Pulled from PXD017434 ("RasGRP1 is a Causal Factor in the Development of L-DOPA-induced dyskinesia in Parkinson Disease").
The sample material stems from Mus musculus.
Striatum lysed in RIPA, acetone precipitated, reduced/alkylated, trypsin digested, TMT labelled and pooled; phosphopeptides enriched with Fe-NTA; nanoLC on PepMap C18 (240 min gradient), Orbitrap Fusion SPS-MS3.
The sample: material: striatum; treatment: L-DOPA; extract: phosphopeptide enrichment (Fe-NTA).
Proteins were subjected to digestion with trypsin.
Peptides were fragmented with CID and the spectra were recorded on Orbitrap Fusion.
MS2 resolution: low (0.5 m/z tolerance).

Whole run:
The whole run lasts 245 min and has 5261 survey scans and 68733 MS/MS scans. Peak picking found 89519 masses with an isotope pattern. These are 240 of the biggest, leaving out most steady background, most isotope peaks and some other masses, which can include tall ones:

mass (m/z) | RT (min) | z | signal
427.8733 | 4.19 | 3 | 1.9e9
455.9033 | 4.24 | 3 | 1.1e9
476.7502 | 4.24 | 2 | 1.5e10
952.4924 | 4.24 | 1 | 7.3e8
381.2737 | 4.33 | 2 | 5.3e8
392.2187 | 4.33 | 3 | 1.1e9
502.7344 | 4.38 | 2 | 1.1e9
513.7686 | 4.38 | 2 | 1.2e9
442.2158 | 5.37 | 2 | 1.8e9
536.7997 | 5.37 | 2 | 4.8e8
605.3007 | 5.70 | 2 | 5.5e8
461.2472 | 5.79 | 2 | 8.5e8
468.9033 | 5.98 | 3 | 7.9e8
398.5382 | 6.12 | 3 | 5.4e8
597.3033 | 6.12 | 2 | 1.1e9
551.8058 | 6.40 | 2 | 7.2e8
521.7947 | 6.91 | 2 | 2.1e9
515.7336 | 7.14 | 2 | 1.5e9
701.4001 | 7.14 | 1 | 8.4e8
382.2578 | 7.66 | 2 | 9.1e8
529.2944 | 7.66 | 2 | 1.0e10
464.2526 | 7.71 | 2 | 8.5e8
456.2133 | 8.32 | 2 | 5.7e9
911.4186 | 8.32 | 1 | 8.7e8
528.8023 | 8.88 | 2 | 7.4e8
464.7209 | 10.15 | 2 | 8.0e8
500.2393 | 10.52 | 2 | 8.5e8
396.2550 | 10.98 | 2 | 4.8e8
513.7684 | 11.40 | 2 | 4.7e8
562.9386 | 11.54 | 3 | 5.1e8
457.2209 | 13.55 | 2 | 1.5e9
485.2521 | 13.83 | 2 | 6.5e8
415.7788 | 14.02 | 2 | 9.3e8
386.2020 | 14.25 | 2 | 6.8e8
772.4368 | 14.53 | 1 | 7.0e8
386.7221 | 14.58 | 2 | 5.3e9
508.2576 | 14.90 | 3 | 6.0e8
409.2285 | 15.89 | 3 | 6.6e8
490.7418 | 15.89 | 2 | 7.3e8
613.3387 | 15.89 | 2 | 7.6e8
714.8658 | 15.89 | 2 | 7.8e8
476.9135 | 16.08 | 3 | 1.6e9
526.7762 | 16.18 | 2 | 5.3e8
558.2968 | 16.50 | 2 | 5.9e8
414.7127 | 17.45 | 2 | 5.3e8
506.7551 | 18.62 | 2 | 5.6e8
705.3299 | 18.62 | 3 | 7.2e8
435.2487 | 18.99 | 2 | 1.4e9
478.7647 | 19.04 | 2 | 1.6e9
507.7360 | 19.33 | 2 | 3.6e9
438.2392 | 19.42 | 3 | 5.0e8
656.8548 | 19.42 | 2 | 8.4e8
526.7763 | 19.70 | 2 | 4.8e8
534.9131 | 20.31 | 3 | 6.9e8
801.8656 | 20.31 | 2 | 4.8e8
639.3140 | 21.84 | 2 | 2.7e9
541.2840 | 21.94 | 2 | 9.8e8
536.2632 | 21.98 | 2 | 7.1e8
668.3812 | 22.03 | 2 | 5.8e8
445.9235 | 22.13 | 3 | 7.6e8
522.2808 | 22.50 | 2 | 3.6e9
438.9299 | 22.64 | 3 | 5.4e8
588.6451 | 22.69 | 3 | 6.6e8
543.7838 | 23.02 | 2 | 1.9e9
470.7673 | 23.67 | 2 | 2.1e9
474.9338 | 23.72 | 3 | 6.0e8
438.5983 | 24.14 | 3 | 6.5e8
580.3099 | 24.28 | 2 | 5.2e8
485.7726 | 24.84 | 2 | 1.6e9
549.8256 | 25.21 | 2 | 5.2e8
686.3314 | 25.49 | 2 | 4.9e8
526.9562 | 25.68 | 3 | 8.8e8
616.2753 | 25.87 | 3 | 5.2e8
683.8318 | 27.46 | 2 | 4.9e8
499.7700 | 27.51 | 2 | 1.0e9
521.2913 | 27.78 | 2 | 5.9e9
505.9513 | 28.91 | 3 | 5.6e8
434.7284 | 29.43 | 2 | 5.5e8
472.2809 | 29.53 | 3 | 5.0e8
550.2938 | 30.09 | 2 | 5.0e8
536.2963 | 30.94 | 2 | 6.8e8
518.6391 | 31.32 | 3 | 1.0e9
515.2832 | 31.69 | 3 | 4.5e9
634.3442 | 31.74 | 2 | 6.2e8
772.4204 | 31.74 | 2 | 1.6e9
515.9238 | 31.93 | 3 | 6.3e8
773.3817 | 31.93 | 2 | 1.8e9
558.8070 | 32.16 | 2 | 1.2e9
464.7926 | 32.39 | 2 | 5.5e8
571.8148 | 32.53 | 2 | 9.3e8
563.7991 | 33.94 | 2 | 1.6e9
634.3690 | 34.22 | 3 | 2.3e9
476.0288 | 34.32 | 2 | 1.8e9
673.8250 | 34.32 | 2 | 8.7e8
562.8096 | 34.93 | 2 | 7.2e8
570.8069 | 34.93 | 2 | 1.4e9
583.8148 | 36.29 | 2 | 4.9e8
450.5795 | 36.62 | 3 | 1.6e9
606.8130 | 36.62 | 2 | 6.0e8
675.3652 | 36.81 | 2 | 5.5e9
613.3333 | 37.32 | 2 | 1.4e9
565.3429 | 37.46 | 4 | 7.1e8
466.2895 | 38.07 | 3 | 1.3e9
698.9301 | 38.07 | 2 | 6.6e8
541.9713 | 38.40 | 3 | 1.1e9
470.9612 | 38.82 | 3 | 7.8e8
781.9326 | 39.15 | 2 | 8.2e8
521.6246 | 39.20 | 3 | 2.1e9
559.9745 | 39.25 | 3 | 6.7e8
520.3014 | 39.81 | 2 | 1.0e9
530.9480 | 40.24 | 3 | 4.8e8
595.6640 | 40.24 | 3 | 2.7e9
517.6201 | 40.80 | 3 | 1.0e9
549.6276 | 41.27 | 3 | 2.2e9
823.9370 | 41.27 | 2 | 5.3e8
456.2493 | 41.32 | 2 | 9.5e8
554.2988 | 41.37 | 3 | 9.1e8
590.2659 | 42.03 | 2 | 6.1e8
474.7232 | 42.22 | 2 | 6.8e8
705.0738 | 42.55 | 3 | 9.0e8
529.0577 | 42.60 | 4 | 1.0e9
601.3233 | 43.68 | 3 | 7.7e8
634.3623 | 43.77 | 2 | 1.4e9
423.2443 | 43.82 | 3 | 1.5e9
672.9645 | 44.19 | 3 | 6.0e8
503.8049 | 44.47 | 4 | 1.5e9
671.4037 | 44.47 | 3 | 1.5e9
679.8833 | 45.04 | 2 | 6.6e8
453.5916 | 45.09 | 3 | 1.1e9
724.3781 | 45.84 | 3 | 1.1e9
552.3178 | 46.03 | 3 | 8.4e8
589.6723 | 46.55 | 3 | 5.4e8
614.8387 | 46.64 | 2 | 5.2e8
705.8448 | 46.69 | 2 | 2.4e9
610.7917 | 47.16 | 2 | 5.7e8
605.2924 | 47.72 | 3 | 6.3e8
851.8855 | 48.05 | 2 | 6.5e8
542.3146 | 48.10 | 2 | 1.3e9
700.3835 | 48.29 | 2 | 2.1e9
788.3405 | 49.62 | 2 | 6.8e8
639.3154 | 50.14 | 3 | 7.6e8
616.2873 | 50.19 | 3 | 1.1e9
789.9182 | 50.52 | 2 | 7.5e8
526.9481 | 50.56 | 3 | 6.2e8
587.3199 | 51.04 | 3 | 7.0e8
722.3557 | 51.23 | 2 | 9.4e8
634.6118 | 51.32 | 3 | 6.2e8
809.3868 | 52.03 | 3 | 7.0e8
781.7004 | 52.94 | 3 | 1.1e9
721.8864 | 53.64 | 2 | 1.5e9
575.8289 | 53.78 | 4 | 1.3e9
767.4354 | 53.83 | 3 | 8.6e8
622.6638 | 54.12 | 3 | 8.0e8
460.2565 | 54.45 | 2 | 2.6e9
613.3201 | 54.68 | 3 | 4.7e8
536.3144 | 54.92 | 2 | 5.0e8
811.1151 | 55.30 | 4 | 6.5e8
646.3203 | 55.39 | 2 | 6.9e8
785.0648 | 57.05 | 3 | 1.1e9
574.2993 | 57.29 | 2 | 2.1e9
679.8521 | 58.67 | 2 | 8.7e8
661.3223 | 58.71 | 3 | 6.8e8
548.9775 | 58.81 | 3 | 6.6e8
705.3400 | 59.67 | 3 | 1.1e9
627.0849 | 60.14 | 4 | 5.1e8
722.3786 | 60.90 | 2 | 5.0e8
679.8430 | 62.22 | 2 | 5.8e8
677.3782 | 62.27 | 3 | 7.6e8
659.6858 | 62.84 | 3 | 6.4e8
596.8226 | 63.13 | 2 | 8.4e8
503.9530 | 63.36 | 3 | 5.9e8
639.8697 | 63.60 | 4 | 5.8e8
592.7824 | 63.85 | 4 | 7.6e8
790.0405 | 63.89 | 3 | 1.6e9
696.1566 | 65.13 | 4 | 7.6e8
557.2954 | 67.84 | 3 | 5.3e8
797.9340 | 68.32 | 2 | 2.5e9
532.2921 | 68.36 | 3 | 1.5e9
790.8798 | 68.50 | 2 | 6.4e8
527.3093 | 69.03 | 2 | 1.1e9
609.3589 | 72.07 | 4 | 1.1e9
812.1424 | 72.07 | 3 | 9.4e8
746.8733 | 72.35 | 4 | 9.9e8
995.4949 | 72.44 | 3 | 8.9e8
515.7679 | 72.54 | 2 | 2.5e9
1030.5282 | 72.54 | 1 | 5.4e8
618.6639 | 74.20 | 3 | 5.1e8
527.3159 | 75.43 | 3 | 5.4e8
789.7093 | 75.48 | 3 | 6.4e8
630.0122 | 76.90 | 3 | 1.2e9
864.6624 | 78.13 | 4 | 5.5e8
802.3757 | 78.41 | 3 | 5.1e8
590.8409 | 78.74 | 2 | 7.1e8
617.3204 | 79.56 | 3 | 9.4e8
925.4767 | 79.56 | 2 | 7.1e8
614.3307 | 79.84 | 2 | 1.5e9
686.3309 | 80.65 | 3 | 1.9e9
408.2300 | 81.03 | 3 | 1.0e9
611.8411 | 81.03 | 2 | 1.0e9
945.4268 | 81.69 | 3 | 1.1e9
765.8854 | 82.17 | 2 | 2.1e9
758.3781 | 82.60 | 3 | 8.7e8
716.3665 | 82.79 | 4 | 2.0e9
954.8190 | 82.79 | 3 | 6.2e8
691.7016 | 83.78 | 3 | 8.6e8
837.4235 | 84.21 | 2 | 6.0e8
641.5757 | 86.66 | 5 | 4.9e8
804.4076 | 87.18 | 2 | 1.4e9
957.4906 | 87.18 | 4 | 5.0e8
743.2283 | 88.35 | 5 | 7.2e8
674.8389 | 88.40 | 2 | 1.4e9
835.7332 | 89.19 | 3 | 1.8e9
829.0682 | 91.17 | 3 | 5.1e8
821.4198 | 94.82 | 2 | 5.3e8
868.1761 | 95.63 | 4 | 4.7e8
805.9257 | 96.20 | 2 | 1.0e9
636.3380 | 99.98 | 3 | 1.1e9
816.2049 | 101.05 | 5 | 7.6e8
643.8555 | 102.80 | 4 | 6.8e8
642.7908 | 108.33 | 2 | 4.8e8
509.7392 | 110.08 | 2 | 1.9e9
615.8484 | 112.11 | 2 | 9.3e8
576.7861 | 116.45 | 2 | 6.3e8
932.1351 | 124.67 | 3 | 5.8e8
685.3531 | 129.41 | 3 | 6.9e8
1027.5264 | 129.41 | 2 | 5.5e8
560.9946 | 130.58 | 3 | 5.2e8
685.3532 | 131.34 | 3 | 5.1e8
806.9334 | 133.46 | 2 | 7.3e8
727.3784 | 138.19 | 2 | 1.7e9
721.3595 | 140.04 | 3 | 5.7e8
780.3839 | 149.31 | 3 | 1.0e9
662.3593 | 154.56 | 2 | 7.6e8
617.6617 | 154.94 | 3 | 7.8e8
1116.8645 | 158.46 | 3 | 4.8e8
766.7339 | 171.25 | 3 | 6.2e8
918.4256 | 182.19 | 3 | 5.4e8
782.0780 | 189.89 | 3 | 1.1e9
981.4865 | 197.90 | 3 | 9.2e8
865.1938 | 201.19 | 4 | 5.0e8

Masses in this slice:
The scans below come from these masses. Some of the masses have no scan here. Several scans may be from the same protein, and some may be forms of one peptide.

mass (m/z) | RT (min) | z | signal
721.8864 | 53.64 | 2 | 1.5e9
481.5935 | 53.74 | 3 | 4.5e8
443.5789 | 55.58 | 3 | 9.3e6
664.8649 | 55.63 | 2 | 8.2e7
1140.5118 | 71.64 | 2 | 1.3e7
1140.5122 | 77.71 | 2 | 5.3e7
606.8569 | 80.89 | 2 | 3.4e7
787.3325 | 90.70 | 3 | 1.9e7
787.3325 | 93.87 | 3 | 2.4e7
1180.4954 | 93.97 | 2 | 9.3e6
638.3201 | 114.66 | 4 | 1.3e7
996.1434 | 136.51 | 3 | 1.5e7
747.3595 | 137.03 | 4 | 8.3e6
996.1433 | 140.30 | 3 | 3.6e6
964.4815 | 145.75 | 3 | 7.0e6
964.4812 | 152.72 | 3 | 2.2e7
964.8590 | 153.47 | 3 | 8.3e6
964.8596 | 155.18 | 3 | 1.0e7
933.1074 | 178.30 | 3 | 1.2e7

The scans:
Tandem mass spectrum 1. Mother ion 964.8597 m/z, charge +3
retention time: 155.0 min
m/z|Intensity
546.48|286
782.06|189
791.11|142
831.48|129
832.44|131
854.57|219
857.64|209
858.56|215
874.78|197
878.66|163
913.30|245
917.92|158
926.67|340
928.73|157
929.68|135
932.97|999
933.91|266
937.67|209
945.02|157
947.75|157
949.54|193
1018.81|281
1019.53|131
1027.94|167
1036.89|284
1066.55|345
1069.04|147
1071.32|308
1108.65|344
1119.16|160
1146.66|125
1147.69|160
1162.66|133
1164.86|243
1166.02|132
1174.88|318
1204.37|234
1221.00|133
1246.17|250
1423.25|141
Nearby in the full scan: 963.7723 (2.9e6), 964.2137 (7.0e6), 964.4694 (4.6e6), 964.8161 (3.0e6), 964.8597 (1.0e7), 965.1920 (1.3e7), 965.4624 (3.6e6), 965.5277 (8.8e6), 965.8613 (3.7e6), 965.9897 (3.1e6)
Ranked matches:
1) (tmt)-GS(ph)LPPAALEPQTTVIHNPVDGIK(tmt) (65%)
2) (tmt)-GSLPPAALEPQTT(ph)VIHNPVDGIK(tmt) (15%)
3) (tmt)-GSLPPAALEPQT(ph)TVIHNPVDGIK(tmt) (15%)
The doubt is over which residue is modified.
Assigned peaks (best match):
y3+	546.48
b6+	832.44
y6+	857.64
y14++	874.78
b17++	1018.81
y18++	1066.55
y8+	1108.65

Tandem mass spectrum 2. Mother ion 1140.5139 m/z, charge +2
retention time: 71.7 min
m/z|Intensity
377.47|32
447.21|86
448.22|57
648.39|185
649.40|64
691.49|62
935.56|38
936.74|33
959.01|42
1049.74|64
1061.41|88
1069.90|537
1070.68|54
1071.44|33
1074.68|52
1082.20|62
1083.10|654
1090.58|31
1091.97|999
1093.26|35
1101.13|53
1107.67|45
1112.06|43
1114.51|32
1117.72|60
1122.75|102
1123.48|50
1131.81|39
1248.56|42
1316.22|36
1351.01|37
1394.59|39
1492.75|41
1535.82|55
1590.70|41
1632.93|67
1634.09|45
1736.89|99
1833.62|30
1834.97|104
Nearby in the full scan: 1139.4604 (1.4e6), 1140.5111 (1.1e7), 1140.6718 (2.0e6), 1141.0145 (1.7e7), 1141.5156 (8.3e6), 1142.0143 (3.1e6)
Ranked matches:
1) (tmt)-ESSDS(ph)TNTTIEDEDAK(tmt) (25%)
2) (tmt)-ESSDSTNTT(ph)IEDEDAK(tmt) (25%)
3) (tmt)-ESSDST(ph)NTTIEDEDAK(tmt) (20%)
4) (tmt)-ESSDSTNT(ph)TIEDEDAK(tmt) (20%)
The doubt is over which residue is modified.
Assigned peaks (best match):
y2+	447.21
b4+	648.39
b4+ M+1	649.40
y4+	691.49
y6+	935.56
precursor-H3PO4++	1091.97
b8-NH3+	1114.51
y12+	1632.93
y12+ M+1	1634.09
y14-H3PO4+	1736.89
b14+	1833.62
y14+	1834.97

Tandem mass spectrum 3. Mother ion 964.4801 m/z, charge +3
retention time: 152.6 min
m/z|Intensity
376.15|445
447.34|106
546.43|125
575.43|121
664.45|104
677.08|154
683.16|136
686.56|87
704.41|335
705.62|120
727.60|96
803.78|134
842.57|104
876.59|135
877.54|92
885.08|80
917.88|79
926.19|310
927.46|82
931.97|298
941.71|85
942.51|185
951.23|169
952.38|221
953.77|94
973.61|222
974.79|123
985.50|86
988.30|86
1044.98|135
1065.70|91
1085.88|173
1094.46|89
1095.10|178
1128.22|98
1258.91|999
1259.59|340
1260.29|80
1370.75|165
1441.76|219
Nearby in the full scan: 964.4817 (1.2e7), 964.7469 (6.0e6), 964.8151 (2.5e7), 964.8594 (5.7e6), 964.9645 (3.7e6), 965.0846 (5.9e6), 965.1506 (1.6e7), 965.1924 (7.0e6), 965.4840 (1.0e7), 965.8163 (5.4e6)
Ranked matches:
1) (tmt)-QTTAPATMS(ph)TAASGTTMGLVEQAK(tmt) (15%)
2) (tmt)-QTTAPAT(ph)MSTAASGTTMGLVEQAK(tmt) (15%)
3) (tmt)-QTTAPATMSTAAS(ph)GTTMGLVEQAK(tmt) (10%)
4) (tmt)-QTT(ph)APATMSTAASGTTMGLVEQAK(tmt) (10%)
5) none of these (50%)
The doubt is over which residue is modified.
Assigned peaks (best match):
y1+	376.15
y2+	447.34
y3+	575.43
y4+	704.41
precursor-H3PO4+++	931.97
b17-H2O++	951.23
y7+	973.61
y7+ M+1	974.79
b19++	1044.98
b20++	1094.46
b23++	1258.91
b11+	1370.75
b12+	1441.76

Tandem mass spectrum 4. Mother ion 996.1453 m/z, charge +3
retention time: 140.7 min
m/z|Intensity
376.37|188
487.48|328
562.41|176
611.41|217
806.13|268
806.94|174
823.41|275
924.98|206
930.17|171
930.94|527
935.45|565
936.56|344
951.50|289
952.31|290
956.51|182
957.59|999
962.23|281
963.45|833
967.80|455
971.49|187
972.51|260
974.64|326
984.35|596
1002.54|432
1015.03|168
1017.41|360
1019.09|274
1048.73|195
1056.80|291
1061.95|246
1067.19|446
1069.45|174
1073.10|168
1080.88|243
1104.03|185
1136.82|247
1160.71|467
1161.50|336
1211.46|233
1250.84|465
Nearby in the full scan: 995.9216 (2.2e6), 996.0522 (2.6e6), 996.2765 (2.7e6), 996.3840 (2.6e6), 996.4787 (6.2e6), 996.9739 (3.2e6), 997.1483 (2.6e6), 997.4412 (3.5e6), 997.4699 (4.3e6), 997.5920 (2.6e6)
Ranked matches:
1) (tmt)-GSLPPAALES(ph)SDSTNTTIEDEDAK(tmt) (30%)
2) (tmt)-GSLPPAALESS(ph)DSTNTTIEDEDAK(tmt) (20%)
3) (tmt)-GSLPPAALESSDS(ph)TNTTIEDEDAK(tmt) (15%)
4) (tmt)-GSLPPAALESSDSTNTT(ph)IEDEDAK(tmt) (10%)
5) none of these (25%)
The doubt is over which residue is modified.
Assigned peaks (best match):
y1+	376.37
b3+	487.48
y3+	562.41
b7+	823.41
y6+	935.45
precursor-H3PO4+++	963.45
y7+	1048.73
y21++ or y9+	1250.84

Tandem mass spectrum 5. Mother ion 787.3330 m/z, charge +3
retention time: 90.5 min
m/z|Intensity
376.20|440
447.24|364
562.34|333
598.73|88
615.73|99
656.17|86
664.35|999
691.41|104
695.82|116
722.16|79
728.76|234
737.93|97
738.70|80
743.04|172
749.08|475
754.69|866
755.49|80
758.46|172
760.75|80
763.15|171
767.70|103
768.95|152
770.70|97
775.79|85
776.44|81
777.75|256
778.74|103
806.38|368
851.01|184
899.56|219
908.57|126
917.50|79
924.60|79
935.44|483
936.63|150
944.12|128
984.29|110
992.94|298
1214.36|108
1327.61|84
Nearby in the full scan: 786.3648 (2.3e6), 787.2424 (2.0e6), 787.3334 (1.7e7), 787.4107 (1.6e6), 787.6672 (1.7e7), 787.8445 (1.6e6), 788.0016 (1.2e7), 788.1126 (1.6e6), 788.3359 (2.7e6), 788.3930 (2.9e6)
Ranked matches:
1) (tmt)-ESSDS(ph)TNT(ph)TIEDEDAK(tmt) (20%)
2) (tmt)-ESSDS(ph)T(ph)NTTIEDEDAK(tmt) (10%)
3) (tmt)-ES(ph)S(ph)DSTNTTIEDEDAK(tmt) (10%)
4) (tmt)-ESSDS(ph)TNTT(ph)IEDEDAK(tmt) (10%)
5) none of these (50%)
The doubt is over which residue is modified.
Assigned peaks (best match):
y1+	376.20
y2+	447.24
y3+	562.34
b10-H3PO4++	664.35
y4+	691.41
b11-H3PO4++	728.76
precursor-H3PO4+++	754.69
b11-H2O++	768.95
b11++	777.75
y5+	806.38
b13-H3PO4++	851.01
b14-H3PO4++	908.57
y6-H2O+	917.50
y6+	935.44
y6+ M+1	936.63
b15-H3PO4++	944.12
b15-H2O++ or b15-NH3++	984.29
b9-H3PO4+	1214.36
b10-H3PO4+	1327.61

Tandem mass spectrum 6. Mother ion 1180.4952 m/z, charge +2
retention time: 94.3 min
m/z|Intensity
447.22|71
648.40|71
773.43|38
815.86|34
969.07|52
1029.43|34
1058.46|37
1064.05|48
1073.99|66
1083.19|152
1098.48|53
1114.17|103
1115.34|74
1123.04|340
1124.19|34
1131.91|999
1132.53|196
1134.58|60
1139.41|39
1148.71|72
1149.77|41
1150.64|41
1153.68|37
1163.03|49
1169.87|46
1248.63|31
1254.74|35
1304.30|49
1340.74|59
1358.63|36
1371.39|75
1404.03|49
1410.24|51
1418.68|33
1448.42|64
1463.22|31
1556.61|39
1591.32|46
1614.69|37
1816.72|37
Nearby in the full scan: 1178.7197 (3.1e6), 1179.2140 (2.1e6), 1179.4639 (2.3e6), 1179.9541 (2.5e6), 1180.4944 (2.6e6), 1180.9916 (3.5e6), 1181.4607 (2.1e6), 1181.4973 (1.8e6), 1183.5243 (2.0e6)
Ranked matches:
1) (tmt)-ESSDS(ph)T(ph)NTTIEDEDAK(tmt) (30%)
2) (tmt)-ESSDS(ph)TNT(ph)TIEDEDAK(tmt) (30%)
3) (tmt)-ESSDST(ph)NT(ph)TIEDEDAK(tmt) (10%)
4) (tmt)-ESSDS(ph)TNTT(ph)IEDEDAK(tmt) (5%)
5) none of these (25%)
The doubt is over which residue is modified.
Assigned peaks (best match):
y2+	447.22
b4+	648.40
y11++	773.43
precursor-H3PO4++	1131.91
y8-NH3+	1132.53
y12-H3PO4+	1614.69
y14-H3PO4+	1816.72

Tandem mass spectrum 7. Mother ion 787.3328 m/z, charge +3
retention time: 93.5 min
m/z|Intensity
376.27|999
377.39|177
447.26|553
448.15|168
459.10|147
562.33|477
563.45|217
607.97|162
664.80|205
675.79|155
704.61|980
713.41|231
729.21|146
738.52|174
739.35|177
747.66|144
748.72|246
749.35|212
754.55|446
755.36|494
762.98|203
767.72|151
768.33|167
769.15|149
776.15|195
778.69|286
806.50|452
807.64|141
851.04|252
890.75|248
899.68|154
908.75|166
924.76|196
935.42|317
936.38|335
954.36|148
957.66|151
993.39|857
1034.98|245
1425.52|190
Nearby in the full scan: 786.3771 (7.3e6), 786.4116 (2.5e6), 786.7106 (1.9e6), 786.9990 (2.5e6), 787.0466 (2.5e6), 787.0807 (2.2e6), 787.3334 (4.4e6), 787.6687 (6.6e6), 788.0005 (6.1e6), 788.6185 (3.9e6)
Ranked matches:
1) (tmt)-ES(ph)SDS(ph)TNTTIEDEDAK(tmt) (15%)
2) (tmt)-ES(ph)S(ph)DSTNTTIEDEDAK(tmt) (15%)
3) (tmt)-ES(ph)SDSTNT(ph)TIEDEDAK(tmt) (15%)
4) (tmt)-ES(ph)SDST(ph)NTTIEDEDAK(tmt) (10%)
5) none of these (45%)
The doubt is over which residue is modified.
Assigned peaks (best match):
y1+	376.27
y1+ M+1	377.39
y2+	447.26
y2+ M+1	448.15
y3+	562.33
y3+ M+1	563.45
b9-H3PO4++	607.97
b10++	713.41
b11-H3PO4++	729.21
precursor-H3PO4+++	754.55
y5+	806.50
y5+ M+1	807.64
b13-H3PO4++	851.04
b13-H2O++	890.75
b13++	899.68
y6+	935.42
b14++	957.66
b10+	1425.52

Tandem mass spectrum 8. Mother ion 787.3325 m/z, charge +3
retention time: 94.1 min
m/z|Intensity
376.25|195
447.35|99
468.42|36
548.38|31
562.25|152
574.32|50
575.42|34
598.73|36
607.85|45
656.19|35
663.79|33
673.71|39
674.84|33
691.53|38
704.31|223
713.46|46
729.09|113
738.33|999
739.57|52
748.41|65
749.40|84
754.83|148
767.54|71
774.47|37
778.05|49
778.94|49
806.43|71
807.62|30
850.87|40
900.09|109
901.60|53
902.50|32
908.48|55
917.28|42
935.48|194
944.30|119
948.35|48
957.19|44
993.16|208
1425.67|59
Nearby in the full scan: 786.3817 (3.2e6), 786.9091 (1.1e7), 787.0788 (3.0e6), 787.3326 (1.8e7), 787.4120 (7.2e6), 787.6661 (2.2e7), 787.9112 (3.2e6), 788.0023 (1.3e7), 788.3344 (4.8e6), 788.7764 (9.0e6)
Ranked matches:
1) (tmt)-ES(ph)SDSTNT(ph)TIEDEDAK(tmt) (20%)
2) (tmt)-ES(ph)SDS(ph)TNTTIEDEDAK(tmt) (20%)
3) (tmt)-ES(ph)SDST(ph)NTTIEDEDAK(tmt) (10%)
4) (tmt)-ES(ph)S(ph)DSTNTTIEDEDAK(tmt) (10%)
5) none of these (40%)
The doubt is over which residue is modified.
Assigned peaks (best match):
y1+	376.25
y2+	447.35
y6++	468.42
y3+	562.25
b9-H3PO4++	607.85
y4+	691.53
b10-H2O++	704.31
b10++	713.46
b11-H3PO4++	729.09
precursor-H3PO4+++	754.83
b11++	778.05
y5+	806.43
y5+ M+1	807.62
b13-H3PO4++	850.87
b13++	900.09
b14-H3PO4++	908.48
y6+	935.48
b15-H3PO4++	944.30
b14-H2O++	948.35
b15++	993.16
b10+	1425.67

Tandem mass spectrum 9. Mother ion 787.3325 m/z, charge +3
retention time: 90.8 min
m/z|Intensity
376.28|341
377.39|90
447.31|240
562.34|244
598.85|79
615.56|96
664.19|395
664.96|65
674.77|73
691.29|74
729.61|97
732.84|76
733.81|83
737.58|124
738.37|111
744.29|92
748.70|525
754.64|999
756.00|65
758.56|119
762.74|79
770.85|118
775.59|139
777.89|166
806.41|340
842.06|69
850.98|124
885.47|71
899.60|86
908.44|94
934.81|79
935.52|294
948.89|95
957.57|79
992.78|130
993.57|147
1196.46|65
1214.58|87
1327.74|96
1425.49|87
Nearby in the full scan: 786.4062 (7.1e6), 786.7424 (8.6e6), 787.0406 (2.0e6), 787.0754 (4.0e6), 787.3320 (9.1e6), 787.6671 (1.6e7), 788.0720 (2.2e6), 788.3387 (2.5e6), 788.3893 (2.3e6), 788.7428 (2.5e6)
Ranked matches:
1) (tmt)-ES(ph)SDS(ph)TNTTIEDEDAK(tmt) (20%)
2) (tmt)-ES(ph)SDSTNT(ph)TIEDEDAK(tmt) (15%)
3) (tmt)-ES(ph)S(ph)DSTNTTIEDEDAK(tmt) (15%)
4) (tmt)-ES(ph)SDST(ph)NTTIEDEDAK(tmt) (15%)
5) none of these (35%)
The doubt is over which residue is modified.
Assigned peaks (best match):
y1+	376.28
y1+ M+1	377.39
y2+	447.31
y3+	562.34
b10-H3PO4++	664.19
y4+	691.29
y11++	733.81
precursor-H3PO4+++	754.64
b11++	777.89
y5+	806.41
b13-H3PO4++	850.98
b14-H3PO4++	908.44
y6+	935.52
b14++	957.57
b9-H3PO4+	1214.58
b10+	1425.49

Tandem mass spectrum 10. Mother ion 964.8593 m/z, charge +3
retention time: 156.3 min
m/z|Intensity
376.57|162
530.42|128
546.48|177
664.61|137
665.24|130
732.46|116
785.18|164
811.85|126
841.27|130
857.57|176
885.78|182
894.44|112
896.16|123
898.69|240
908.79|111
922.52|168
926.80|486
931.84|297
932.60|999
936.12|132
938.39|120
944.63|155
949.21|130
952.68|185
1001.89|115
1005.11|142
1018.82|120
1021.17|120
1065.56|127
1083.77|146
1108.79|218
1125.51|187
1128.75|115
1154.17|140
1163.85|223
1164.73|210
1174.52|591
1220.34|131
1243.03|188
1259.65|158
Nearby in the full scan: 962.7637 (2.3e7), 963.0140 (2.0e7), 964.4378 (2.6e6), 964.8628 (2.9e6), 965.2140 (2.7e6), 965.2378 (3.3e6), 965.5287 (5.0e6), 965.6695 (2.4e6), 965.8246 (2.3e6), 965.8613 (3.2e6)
Ranked matches:
1) (tmt)-GSLPPAALEPQTT(ph)VIHNPVDGIK(tmt) (45%)
2) (tmt)-GSLPPAALEPQT(ph)TVIHNPVDGIK(tmt) (40%)
3) none of these (15%)
The doubt is over which residue is modified.
Assigned peaks (best match):
y3+	546.48
y6+	857.57
precursor-H3PO4+++	932.60
b16-H2O++	952.68
b17++	1018.82
b9+	1065.56
y8+	1108.79
b20-H3PO4++	1125.51
b20++	1174.52

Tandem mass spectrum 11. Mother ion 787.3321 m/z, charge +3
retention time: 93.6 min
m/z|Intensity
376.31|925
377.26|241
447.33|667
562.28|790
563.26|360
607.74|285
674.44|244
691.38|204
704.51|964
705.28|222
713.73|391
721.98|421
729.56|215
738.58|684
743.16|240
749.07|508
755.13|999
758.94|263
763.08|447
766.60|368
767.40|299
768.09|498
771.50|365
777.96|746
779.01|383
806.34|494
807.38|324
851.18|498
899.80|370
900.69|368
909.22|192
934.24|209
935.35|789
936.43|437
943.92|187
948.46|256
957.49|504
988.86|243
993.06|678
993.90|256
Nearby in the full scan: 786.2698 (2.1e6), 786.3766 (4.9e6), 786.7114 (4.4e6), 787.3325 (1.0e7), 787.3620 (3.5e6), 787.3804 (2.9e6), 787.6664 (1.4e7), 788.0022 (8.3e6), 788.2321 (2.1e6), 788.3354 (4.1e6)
Ranked matches:
1) (tmt)-ES(ph)SDS(ph)TNTTIEDEDAK(tmt) (20%)
2) (tmt)-ES(ph)S(ph)DSTNTTIEDEDAK(tmt) (15%)
3) (tmt)-ES(ph)SDSTNT(ph)TIEDEDAK(tmt) (15%)
4) (tmt)-ES(ph)SDST(ph)NTTIEDEDAK(tmt) (10%)
5) none of these (40%)
The doubt is over which residue is modified.
Assigned peaks (best match):
y1+	376.31
y1+ M+1	377.26
y2+	447.33
y3+	562.28
y3+ M+1	563.26
b9-H3PO4++	607.74
y4+	691.38
b10++	713.73
precursor-H3PO4+++	755.13
b11++	777.96
y5+	806.34
y5+ M+1	807.38
b13++	899.80
y6+	935.35
y6+ M+1	936.43
b15-H3PO4++	943.92
b14-H2O++	948.46
b14++	957.49
b15++	993.06

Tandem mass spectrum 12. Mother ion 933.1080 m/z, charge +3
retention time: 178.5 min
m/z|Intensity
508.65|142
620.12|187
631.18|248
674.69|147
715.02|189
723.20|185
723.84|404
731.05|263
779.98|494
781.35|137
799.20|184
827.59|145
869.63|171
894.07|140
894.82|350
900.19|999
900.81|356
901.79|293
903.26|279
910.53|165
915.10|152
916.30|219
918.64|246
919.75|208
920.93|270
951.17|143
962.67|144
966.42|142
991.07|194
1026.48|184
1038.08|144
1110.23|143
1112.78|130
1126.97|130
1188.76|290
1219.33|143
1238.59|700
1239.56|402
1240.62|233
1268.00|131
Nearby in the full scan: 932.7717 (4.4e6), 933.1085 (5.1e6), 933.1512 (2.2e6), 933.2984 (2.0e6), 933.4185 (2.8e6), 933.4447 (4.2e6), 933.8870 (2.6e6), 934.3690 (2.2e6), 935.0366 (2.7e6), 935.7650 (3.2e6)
Ranked matches: unassigned

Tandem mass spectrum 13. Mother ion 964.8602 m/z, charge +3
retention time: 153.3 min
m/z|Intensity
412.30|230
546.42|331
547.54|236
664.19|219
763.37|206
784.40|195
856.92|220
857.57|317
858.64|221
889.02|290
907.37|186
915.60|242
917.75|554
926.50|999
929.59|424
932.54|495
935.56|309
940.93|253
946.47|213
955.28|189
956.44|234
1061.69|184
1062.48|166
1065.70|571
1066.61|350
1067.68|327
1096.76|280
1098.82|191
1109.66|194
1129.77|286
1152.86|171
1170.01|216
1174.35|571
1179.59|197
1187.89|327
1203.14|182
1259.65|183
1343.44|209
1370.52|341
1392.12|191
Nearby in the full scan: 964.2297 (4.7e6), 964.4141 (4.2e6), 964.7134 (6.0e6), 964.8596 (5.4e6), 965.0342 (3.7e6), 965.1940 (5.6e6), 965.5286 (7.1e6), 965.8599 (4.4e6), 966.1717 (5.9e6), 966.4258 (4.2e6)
Ranked matches:
1) (tmt)-GSLPPAALEPQTT(ph)VIHNPVDGIK(tmt) (45%)
2) (tmt)-GSLPPAALEPQT(ph)TVIHNPVDGIK(tmt) (40%)
3) none of these (15%)
The doubt is over which residue is modified.
Assigned peaks (best match):
b7++	412.30
y3+	546.42
y6+	857.57
y6+ M+1	858.64
precursor-H3PO4+++	932.54
b9+	1065.70
b9+ M+1	1066.61
b20++	1174.35
b22++	1259.65

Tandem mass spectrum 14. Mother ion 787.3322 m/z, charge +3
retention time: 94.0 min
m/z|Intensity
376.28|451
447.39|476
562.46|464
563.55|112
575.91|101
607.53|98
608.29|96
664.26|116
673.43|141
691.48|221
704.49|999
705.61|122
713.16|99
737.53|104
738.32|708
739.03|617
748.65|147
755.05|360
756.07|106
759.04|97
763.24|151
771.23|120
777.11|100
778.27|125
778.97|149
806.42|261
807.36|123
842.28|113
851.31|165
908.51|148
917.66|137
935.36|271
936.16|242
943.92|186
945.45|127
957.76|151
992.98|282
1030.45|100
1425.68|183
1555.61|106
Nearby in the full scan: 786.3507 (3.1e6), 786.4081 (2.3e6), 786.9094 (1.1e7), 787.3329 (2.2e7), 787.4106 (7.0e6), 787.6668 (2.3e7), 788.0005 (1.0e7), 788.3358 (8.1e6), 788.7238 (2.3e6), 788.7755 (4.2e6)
Ranked matches:
1) (tmt)-ES(ph)SDS(ph)TNTTIEDEDAK(tmt) (20%)
2) (tmt)-ES(ph)S(ph)DSTNTTIEDEDAK(tmt) (15%)
3) (tmt)-ES(ph)SDST(ph)NTTIEDEDAK(tmt) (10%)
4) (tmt)-ESS(ph)DS(ph)TNTTIEDEDAK(tmt) (10%)
5) none of these (45%)
The doubt is over which residue is modified.
Assigned peaks (best match):
y1+	376.28
y2+	447.39
y3+	562.46
y3+ M+1	563.55
b10-H3PO4++	664.26
y4-H2O+	673.43
y4+	691.48
b10-H2O++	704.49
b10++	713.16
precursor-H3PO4+++	755.05
b11++	778.27
y5+	806.42
y5+ M+1	807.36
b13-H3PO4++	851.31
b14-H3PO4++	908.51
y6-H2O+ or y14++	917.66
y6+	935.36
b15-H3PO4++	943.92
b14++	957.76
y7-H2O+	1030.45
b10+	1425.68

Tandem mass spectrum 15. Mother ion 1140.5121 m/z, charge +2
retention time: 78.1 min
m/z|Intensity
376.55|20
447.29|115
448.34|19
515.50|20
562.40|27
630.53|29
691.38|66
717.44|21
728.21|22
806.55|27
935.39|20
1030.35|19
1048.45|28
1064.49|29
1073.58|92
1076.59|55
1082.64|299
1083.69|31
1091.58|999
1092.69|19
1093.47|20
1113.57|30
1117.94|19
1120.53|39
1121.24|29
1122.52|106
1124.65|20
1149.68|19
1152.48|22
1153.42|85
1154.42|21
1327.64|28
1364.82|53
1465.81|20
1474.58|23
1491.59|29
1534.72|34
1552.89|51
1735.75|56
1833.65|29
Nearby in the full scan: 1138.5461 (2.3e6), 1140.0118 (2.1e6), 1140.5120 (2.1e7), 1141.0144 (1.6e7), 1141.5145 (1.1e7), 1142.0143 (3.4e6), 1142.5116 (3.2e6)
Ranked matches:
1) (tmt)-ES(ph)SDSTNTTIEDEDAK(tmt) (55%)
2) (tmt)-ESS(ph)DSTNTTIEDEDAK(tmt) (35%)
The doubt is over which residue is modified.
Assigned peaks (best match):
y2+	447.29
y2+ M+1	448.34
b3-H3PO4+	515.50
y3+	562.40
b4-H3PO4+	630.53
y4+	691.38
b5-H3PO4+	717.44
b4+	728.21
y5+	806.55
y6+	935.39
b7+	1030.35
y7+	1048.45
precursor-H3PO4++	1091.58
b8-H2O+	1113.57
b10-H2O+	1327.64
y10+	1364.82
b11+	1474.58
b12-H3PO4+	1491.59
y12-H2O+	1534.72
y12+	1552.89
b14-H3PO4+	1735.75
b14+	1833.65

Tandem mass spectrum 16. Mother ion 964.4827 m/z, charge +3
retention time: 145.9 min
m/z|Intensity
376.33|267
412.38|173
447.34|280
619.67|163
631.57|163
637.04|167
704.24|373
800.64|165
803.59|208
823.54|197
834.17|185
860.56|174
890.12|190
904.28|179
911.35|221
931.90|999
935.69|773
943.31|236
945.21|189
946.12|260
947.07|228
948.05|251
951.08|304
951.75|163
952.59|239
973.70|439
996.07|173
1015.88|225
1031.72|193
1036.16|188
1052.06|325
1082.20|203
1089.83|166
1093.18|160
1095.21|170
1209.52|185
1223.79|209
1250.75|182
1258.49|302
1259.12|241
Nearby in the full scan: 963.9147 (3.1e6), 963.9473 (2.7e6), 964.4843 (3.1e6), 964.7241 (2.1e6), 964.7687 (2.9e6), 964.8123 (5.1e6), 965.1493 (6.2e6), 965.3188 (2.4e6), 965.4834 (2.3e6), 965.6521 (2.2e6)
Ranked matches:
1) (tmt)-QTTAPAT(ph)MSTAASGTTMGLVEQAK(tmt) (20%)
2) (tmt)-QTTAPATMSTAAS(ph)GTTMGLVEQAK(tmt) (15%)
3) (tmt)-QTTAPATMS(ph)TAASGTTMGLVEQAK(tmt) (15%)
4) (tmt)-QTTAPATMSTAASGT(ph)TMGLVEQAK(tmt) (10%)
5) none of these (40%)
The doubt is over which residue is modified.
Assigned peaks (best match):
y1+	376.33
y2+	447.34
b4+	631.57
y4+	704.24
y5+	803.59
b17-H3PO4++	911.35
precursor-H3PO4+++	931.90
b17-H2O++	951.08
a7+	952.59
y7+	973.70
b19-H3PO4++	996.07
b19-H2O++	1036.16
y20-H3PO4++	1082.20
b23-H3PO4++	1209.52
b23++	1258.49

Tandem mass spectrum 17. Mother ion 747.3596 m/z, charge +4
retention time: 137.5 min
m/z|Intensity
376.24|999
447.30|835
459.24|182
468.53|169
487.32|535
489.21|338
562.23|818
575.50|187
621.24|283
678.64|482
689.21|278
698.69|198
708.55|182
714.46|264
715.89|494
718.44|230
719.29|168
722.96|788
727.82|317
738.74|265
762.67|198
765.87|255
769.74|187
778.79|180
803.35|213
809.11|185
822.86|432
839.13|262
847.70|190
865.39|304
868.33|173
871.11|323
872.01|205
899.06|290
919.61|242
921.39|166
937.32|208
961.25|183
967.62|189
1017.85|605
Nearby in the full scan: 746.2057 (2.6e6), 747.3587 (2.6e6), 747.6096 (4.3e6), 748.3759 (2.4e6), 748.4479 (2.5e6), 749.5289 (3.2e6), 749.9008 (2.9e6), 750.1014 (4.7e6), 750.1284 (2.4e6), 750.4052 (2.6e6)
Ranked matches:
1) (tmt)-GSLPPAALESSDS(ph)TNTTIEDEDAK(tmt) (20%)
2) (tmt)-GSLPPAALES(ph)SDSTNTTIEDEDAK(tmt) (15%)
3) (tmt)-GSLPPAALESS(ph)DSTNTTIEDEDAK(tmt) (15%)
4) (tmt)-GSLPPAALESSDST(ph)NTTIEDEDAK(tmt) (10%)
5) none of these (40%)
The doubt is over which residue is modified.
Assigned peaks (best match):
y1+	376.24
y2+	447.30
a3+	459.24
b3+	487.32
y3+	562.23
y8++	575.50
precursor-H3PO4++++	722.96
b16++	919.61
y15++ or b17-H2O++	961.25

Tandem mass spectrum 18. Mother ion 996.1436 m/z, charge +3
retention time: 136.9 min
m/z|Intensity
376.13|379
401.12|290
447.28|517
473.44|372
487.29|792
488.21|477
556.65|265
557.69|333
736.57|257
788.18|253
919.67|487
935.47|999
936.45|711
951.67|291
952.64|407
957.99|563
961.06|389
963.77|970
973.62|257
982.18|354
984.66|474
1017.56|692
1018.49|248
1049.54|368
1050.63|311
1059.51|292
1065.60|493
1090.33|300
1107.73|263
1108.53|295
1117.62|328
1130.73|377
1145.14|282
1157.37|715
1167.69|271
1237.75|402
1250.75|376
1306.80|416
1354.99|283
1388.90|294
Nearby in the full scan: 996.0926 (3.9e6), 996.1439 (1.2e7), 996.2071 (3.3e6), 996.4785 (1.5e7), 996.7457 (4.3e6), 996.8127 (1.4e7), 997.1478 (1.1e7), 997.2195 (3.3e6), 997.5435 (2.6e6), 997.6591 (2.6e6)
Ranked matches:
1) (tmt)-GSLPPAALESSDS(ph)TNTTIEDEDAK(tmt) (25%)
2) (tmt)-GSLPPAALESS(ph)DSTNTTIEDEDAK(tmt) (20%)
3) (tmt)-GSLPPAALESSDSTNT(ph)TIEDEDAK(tmt) (10%)
4) (tmt)-GSLPPAALESSDST(ph)NTTIEDEDAK(tmt) (10%)
5) none of these (35%)
The doubt is over which residue is modified.
Assigned peaks (best match):
y1+	376.13
y2+	447.28
b3+	487.29
b16++	919.67
y6+	935.47
y6+ M+1	936.45
b17-H2O++ or y15++	961.06
precursor-H3PO4+++	963.77
b9+	1065.60
y21++ or y9+	1250.75

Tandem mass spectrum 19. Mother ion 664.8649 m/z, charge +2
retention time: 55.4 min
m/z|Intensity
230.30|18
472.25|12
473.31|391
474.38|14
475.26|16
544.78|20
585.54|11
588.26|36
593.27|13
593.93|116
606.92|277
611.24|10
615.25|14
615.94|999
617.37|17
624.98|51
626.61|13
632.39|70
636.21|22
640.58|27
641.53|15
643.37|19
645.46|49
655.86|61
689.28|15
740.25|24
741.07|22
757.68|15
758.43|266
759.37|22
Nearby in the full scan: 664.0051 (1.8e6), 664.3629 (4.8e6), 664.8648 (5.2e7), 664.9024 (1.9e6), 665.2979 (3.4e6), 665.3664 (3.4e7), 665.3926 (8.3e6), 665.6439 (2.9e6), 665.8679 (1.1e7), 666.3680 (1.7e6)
Ranked matches:
1) (tmt)-SSAITS(ph)PK(tmt) (98%)
Assigned peaks:
y2+	473.31
y2+ M+1	474.38
b4+	588.26
precursor-H3PO4++	615.94
y4-H3PO4+	643.37
precursor-H2O++	655.86
b6-H3PO4+	758.43
b6-H3PO4+ M+1	759.37

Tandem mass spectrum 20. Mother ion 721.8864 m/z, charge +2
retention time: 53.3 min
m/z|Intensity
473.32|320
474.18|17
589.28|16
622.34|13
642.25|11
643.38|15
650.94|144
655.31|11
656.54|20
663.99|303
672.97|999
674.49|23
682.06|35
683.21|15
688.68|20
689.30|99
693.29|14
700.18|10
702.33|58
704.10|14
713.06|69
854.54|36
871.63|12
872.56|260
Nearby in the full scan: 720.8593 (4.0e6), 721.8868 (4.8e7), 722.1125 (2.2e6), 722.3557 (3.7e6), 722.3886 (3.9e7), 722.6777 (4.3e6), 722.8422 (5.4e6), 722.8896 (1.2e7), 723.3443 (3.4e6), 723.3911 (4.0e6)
Ranked matches:
1) (tmt)-NSSAITS(ph)PK(tmt) (85%)
2) none of these (15%)
Assigned peaks:
y2+	473.32
y2+ M+1	474.18
y4-H3PO4+	643.38
precursor-H3PO4++	672.97
a5+	674.49
b5+	702.33
precursor-H2O++	713.06
y5+	854.54
b7-H3PO4+	872.56

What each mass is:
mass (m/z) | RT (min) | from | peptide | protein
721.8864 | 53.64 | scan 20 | (tmt)-NSSAITS(ph)PK(tmt) | Camk2b
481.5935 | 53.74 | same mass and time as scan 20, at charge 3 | (tmt)-NSSAITS(ph)PK(tmt) | Camk2b
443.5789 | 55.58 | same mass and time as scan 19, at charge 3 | (tmt)-SSAITS(ph)PK(tmt) | Camk2b
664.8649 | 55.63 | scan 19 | (tmt)-SSAITS(ph)PK(tmt) | Camk2b
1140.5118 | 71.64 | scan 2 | (tmt)-ESSDS(ph)TNTTIEDEDAK(tmt) (site uncertain) | Camk2b
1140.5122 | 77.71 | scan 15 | (tmt)-ES(ph)SDSTNTTIEDEDAK(tmt) (site uncertain) | Camk2b
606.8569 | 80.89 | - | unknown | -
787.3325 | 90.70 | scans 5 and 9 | (tmt)-ES(ph)SDS(ph)TNTTIEDEDAK(tmt) (only a guess) | Camk2b, if the peptide is right
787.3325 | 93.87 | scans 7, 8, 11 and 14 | (tmt)-ES(ph)SDS(ph)TNTTIEDEDAK(tmt) (only a guess) | Camk2b, if the peptide is right
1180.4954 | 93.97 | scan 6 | (tmt)-ESSDS(ph)T(ph)NTTIEDEDAK(tmt) (only a guess) | Camk2b, if the peptide is right
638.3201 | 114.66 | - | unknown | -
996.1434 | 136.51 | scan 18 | (tmt)-GSLPPAALESSDS(ph)TNTTIEDEDAK(tmt) (only a guess) | a variant or close relative of Camk2b, if the peptide is right
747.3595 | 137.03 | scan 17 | (tmt)-GSLPPAALESSDS(ph)TNTTIEDEDAK(tmt) (only a guess) | a variant or close relative of Camk2b, if the peptide is right
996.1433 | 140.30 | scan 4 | (tmt)-GSLPPAALES(ph)SDSTNTTIEDEDAK(tmt) (only a guess) | a variant or close relative of Camk2b, if the peptide is right
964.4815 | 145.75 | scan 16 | (tmt)-QTTAPAT(ph)MSTAASGTTMGLVEQAK(tmt) (only a guess) | Camk2b, if the peptide is right
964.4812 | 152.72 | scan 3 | (tmt)-QTTAPATMS(ph)TAASGTTMGLVEQAK(tmt) (only a guess) | Camk2b, if the peptide is right
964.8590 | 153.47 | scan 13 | (tmt)-GSLPPAALEPQTT(ph)VIHNPVDGIK(tmt) (site uncertain) | Camk2b
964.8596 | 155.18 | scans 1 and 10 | (tmt)-GS(ph)LPPAALEPQTTVIHNPVDGIK(tmt) (site uncertain) | Camk2b
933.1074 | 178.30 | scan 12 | unknown | -

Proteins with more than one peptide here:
- Scans 1, 2, 10, 13, 15, 19 and 20: 4 peptides of Calcium/calmodulin-dependent protein kinase type II subunit beta (Camk2b, P28652). These scans cover residues 361-408 of its 542 residues. Scans 3, 4, 5, 6, 7, 8, 9, 11, 14, 16, 17 and 18 may belong here too.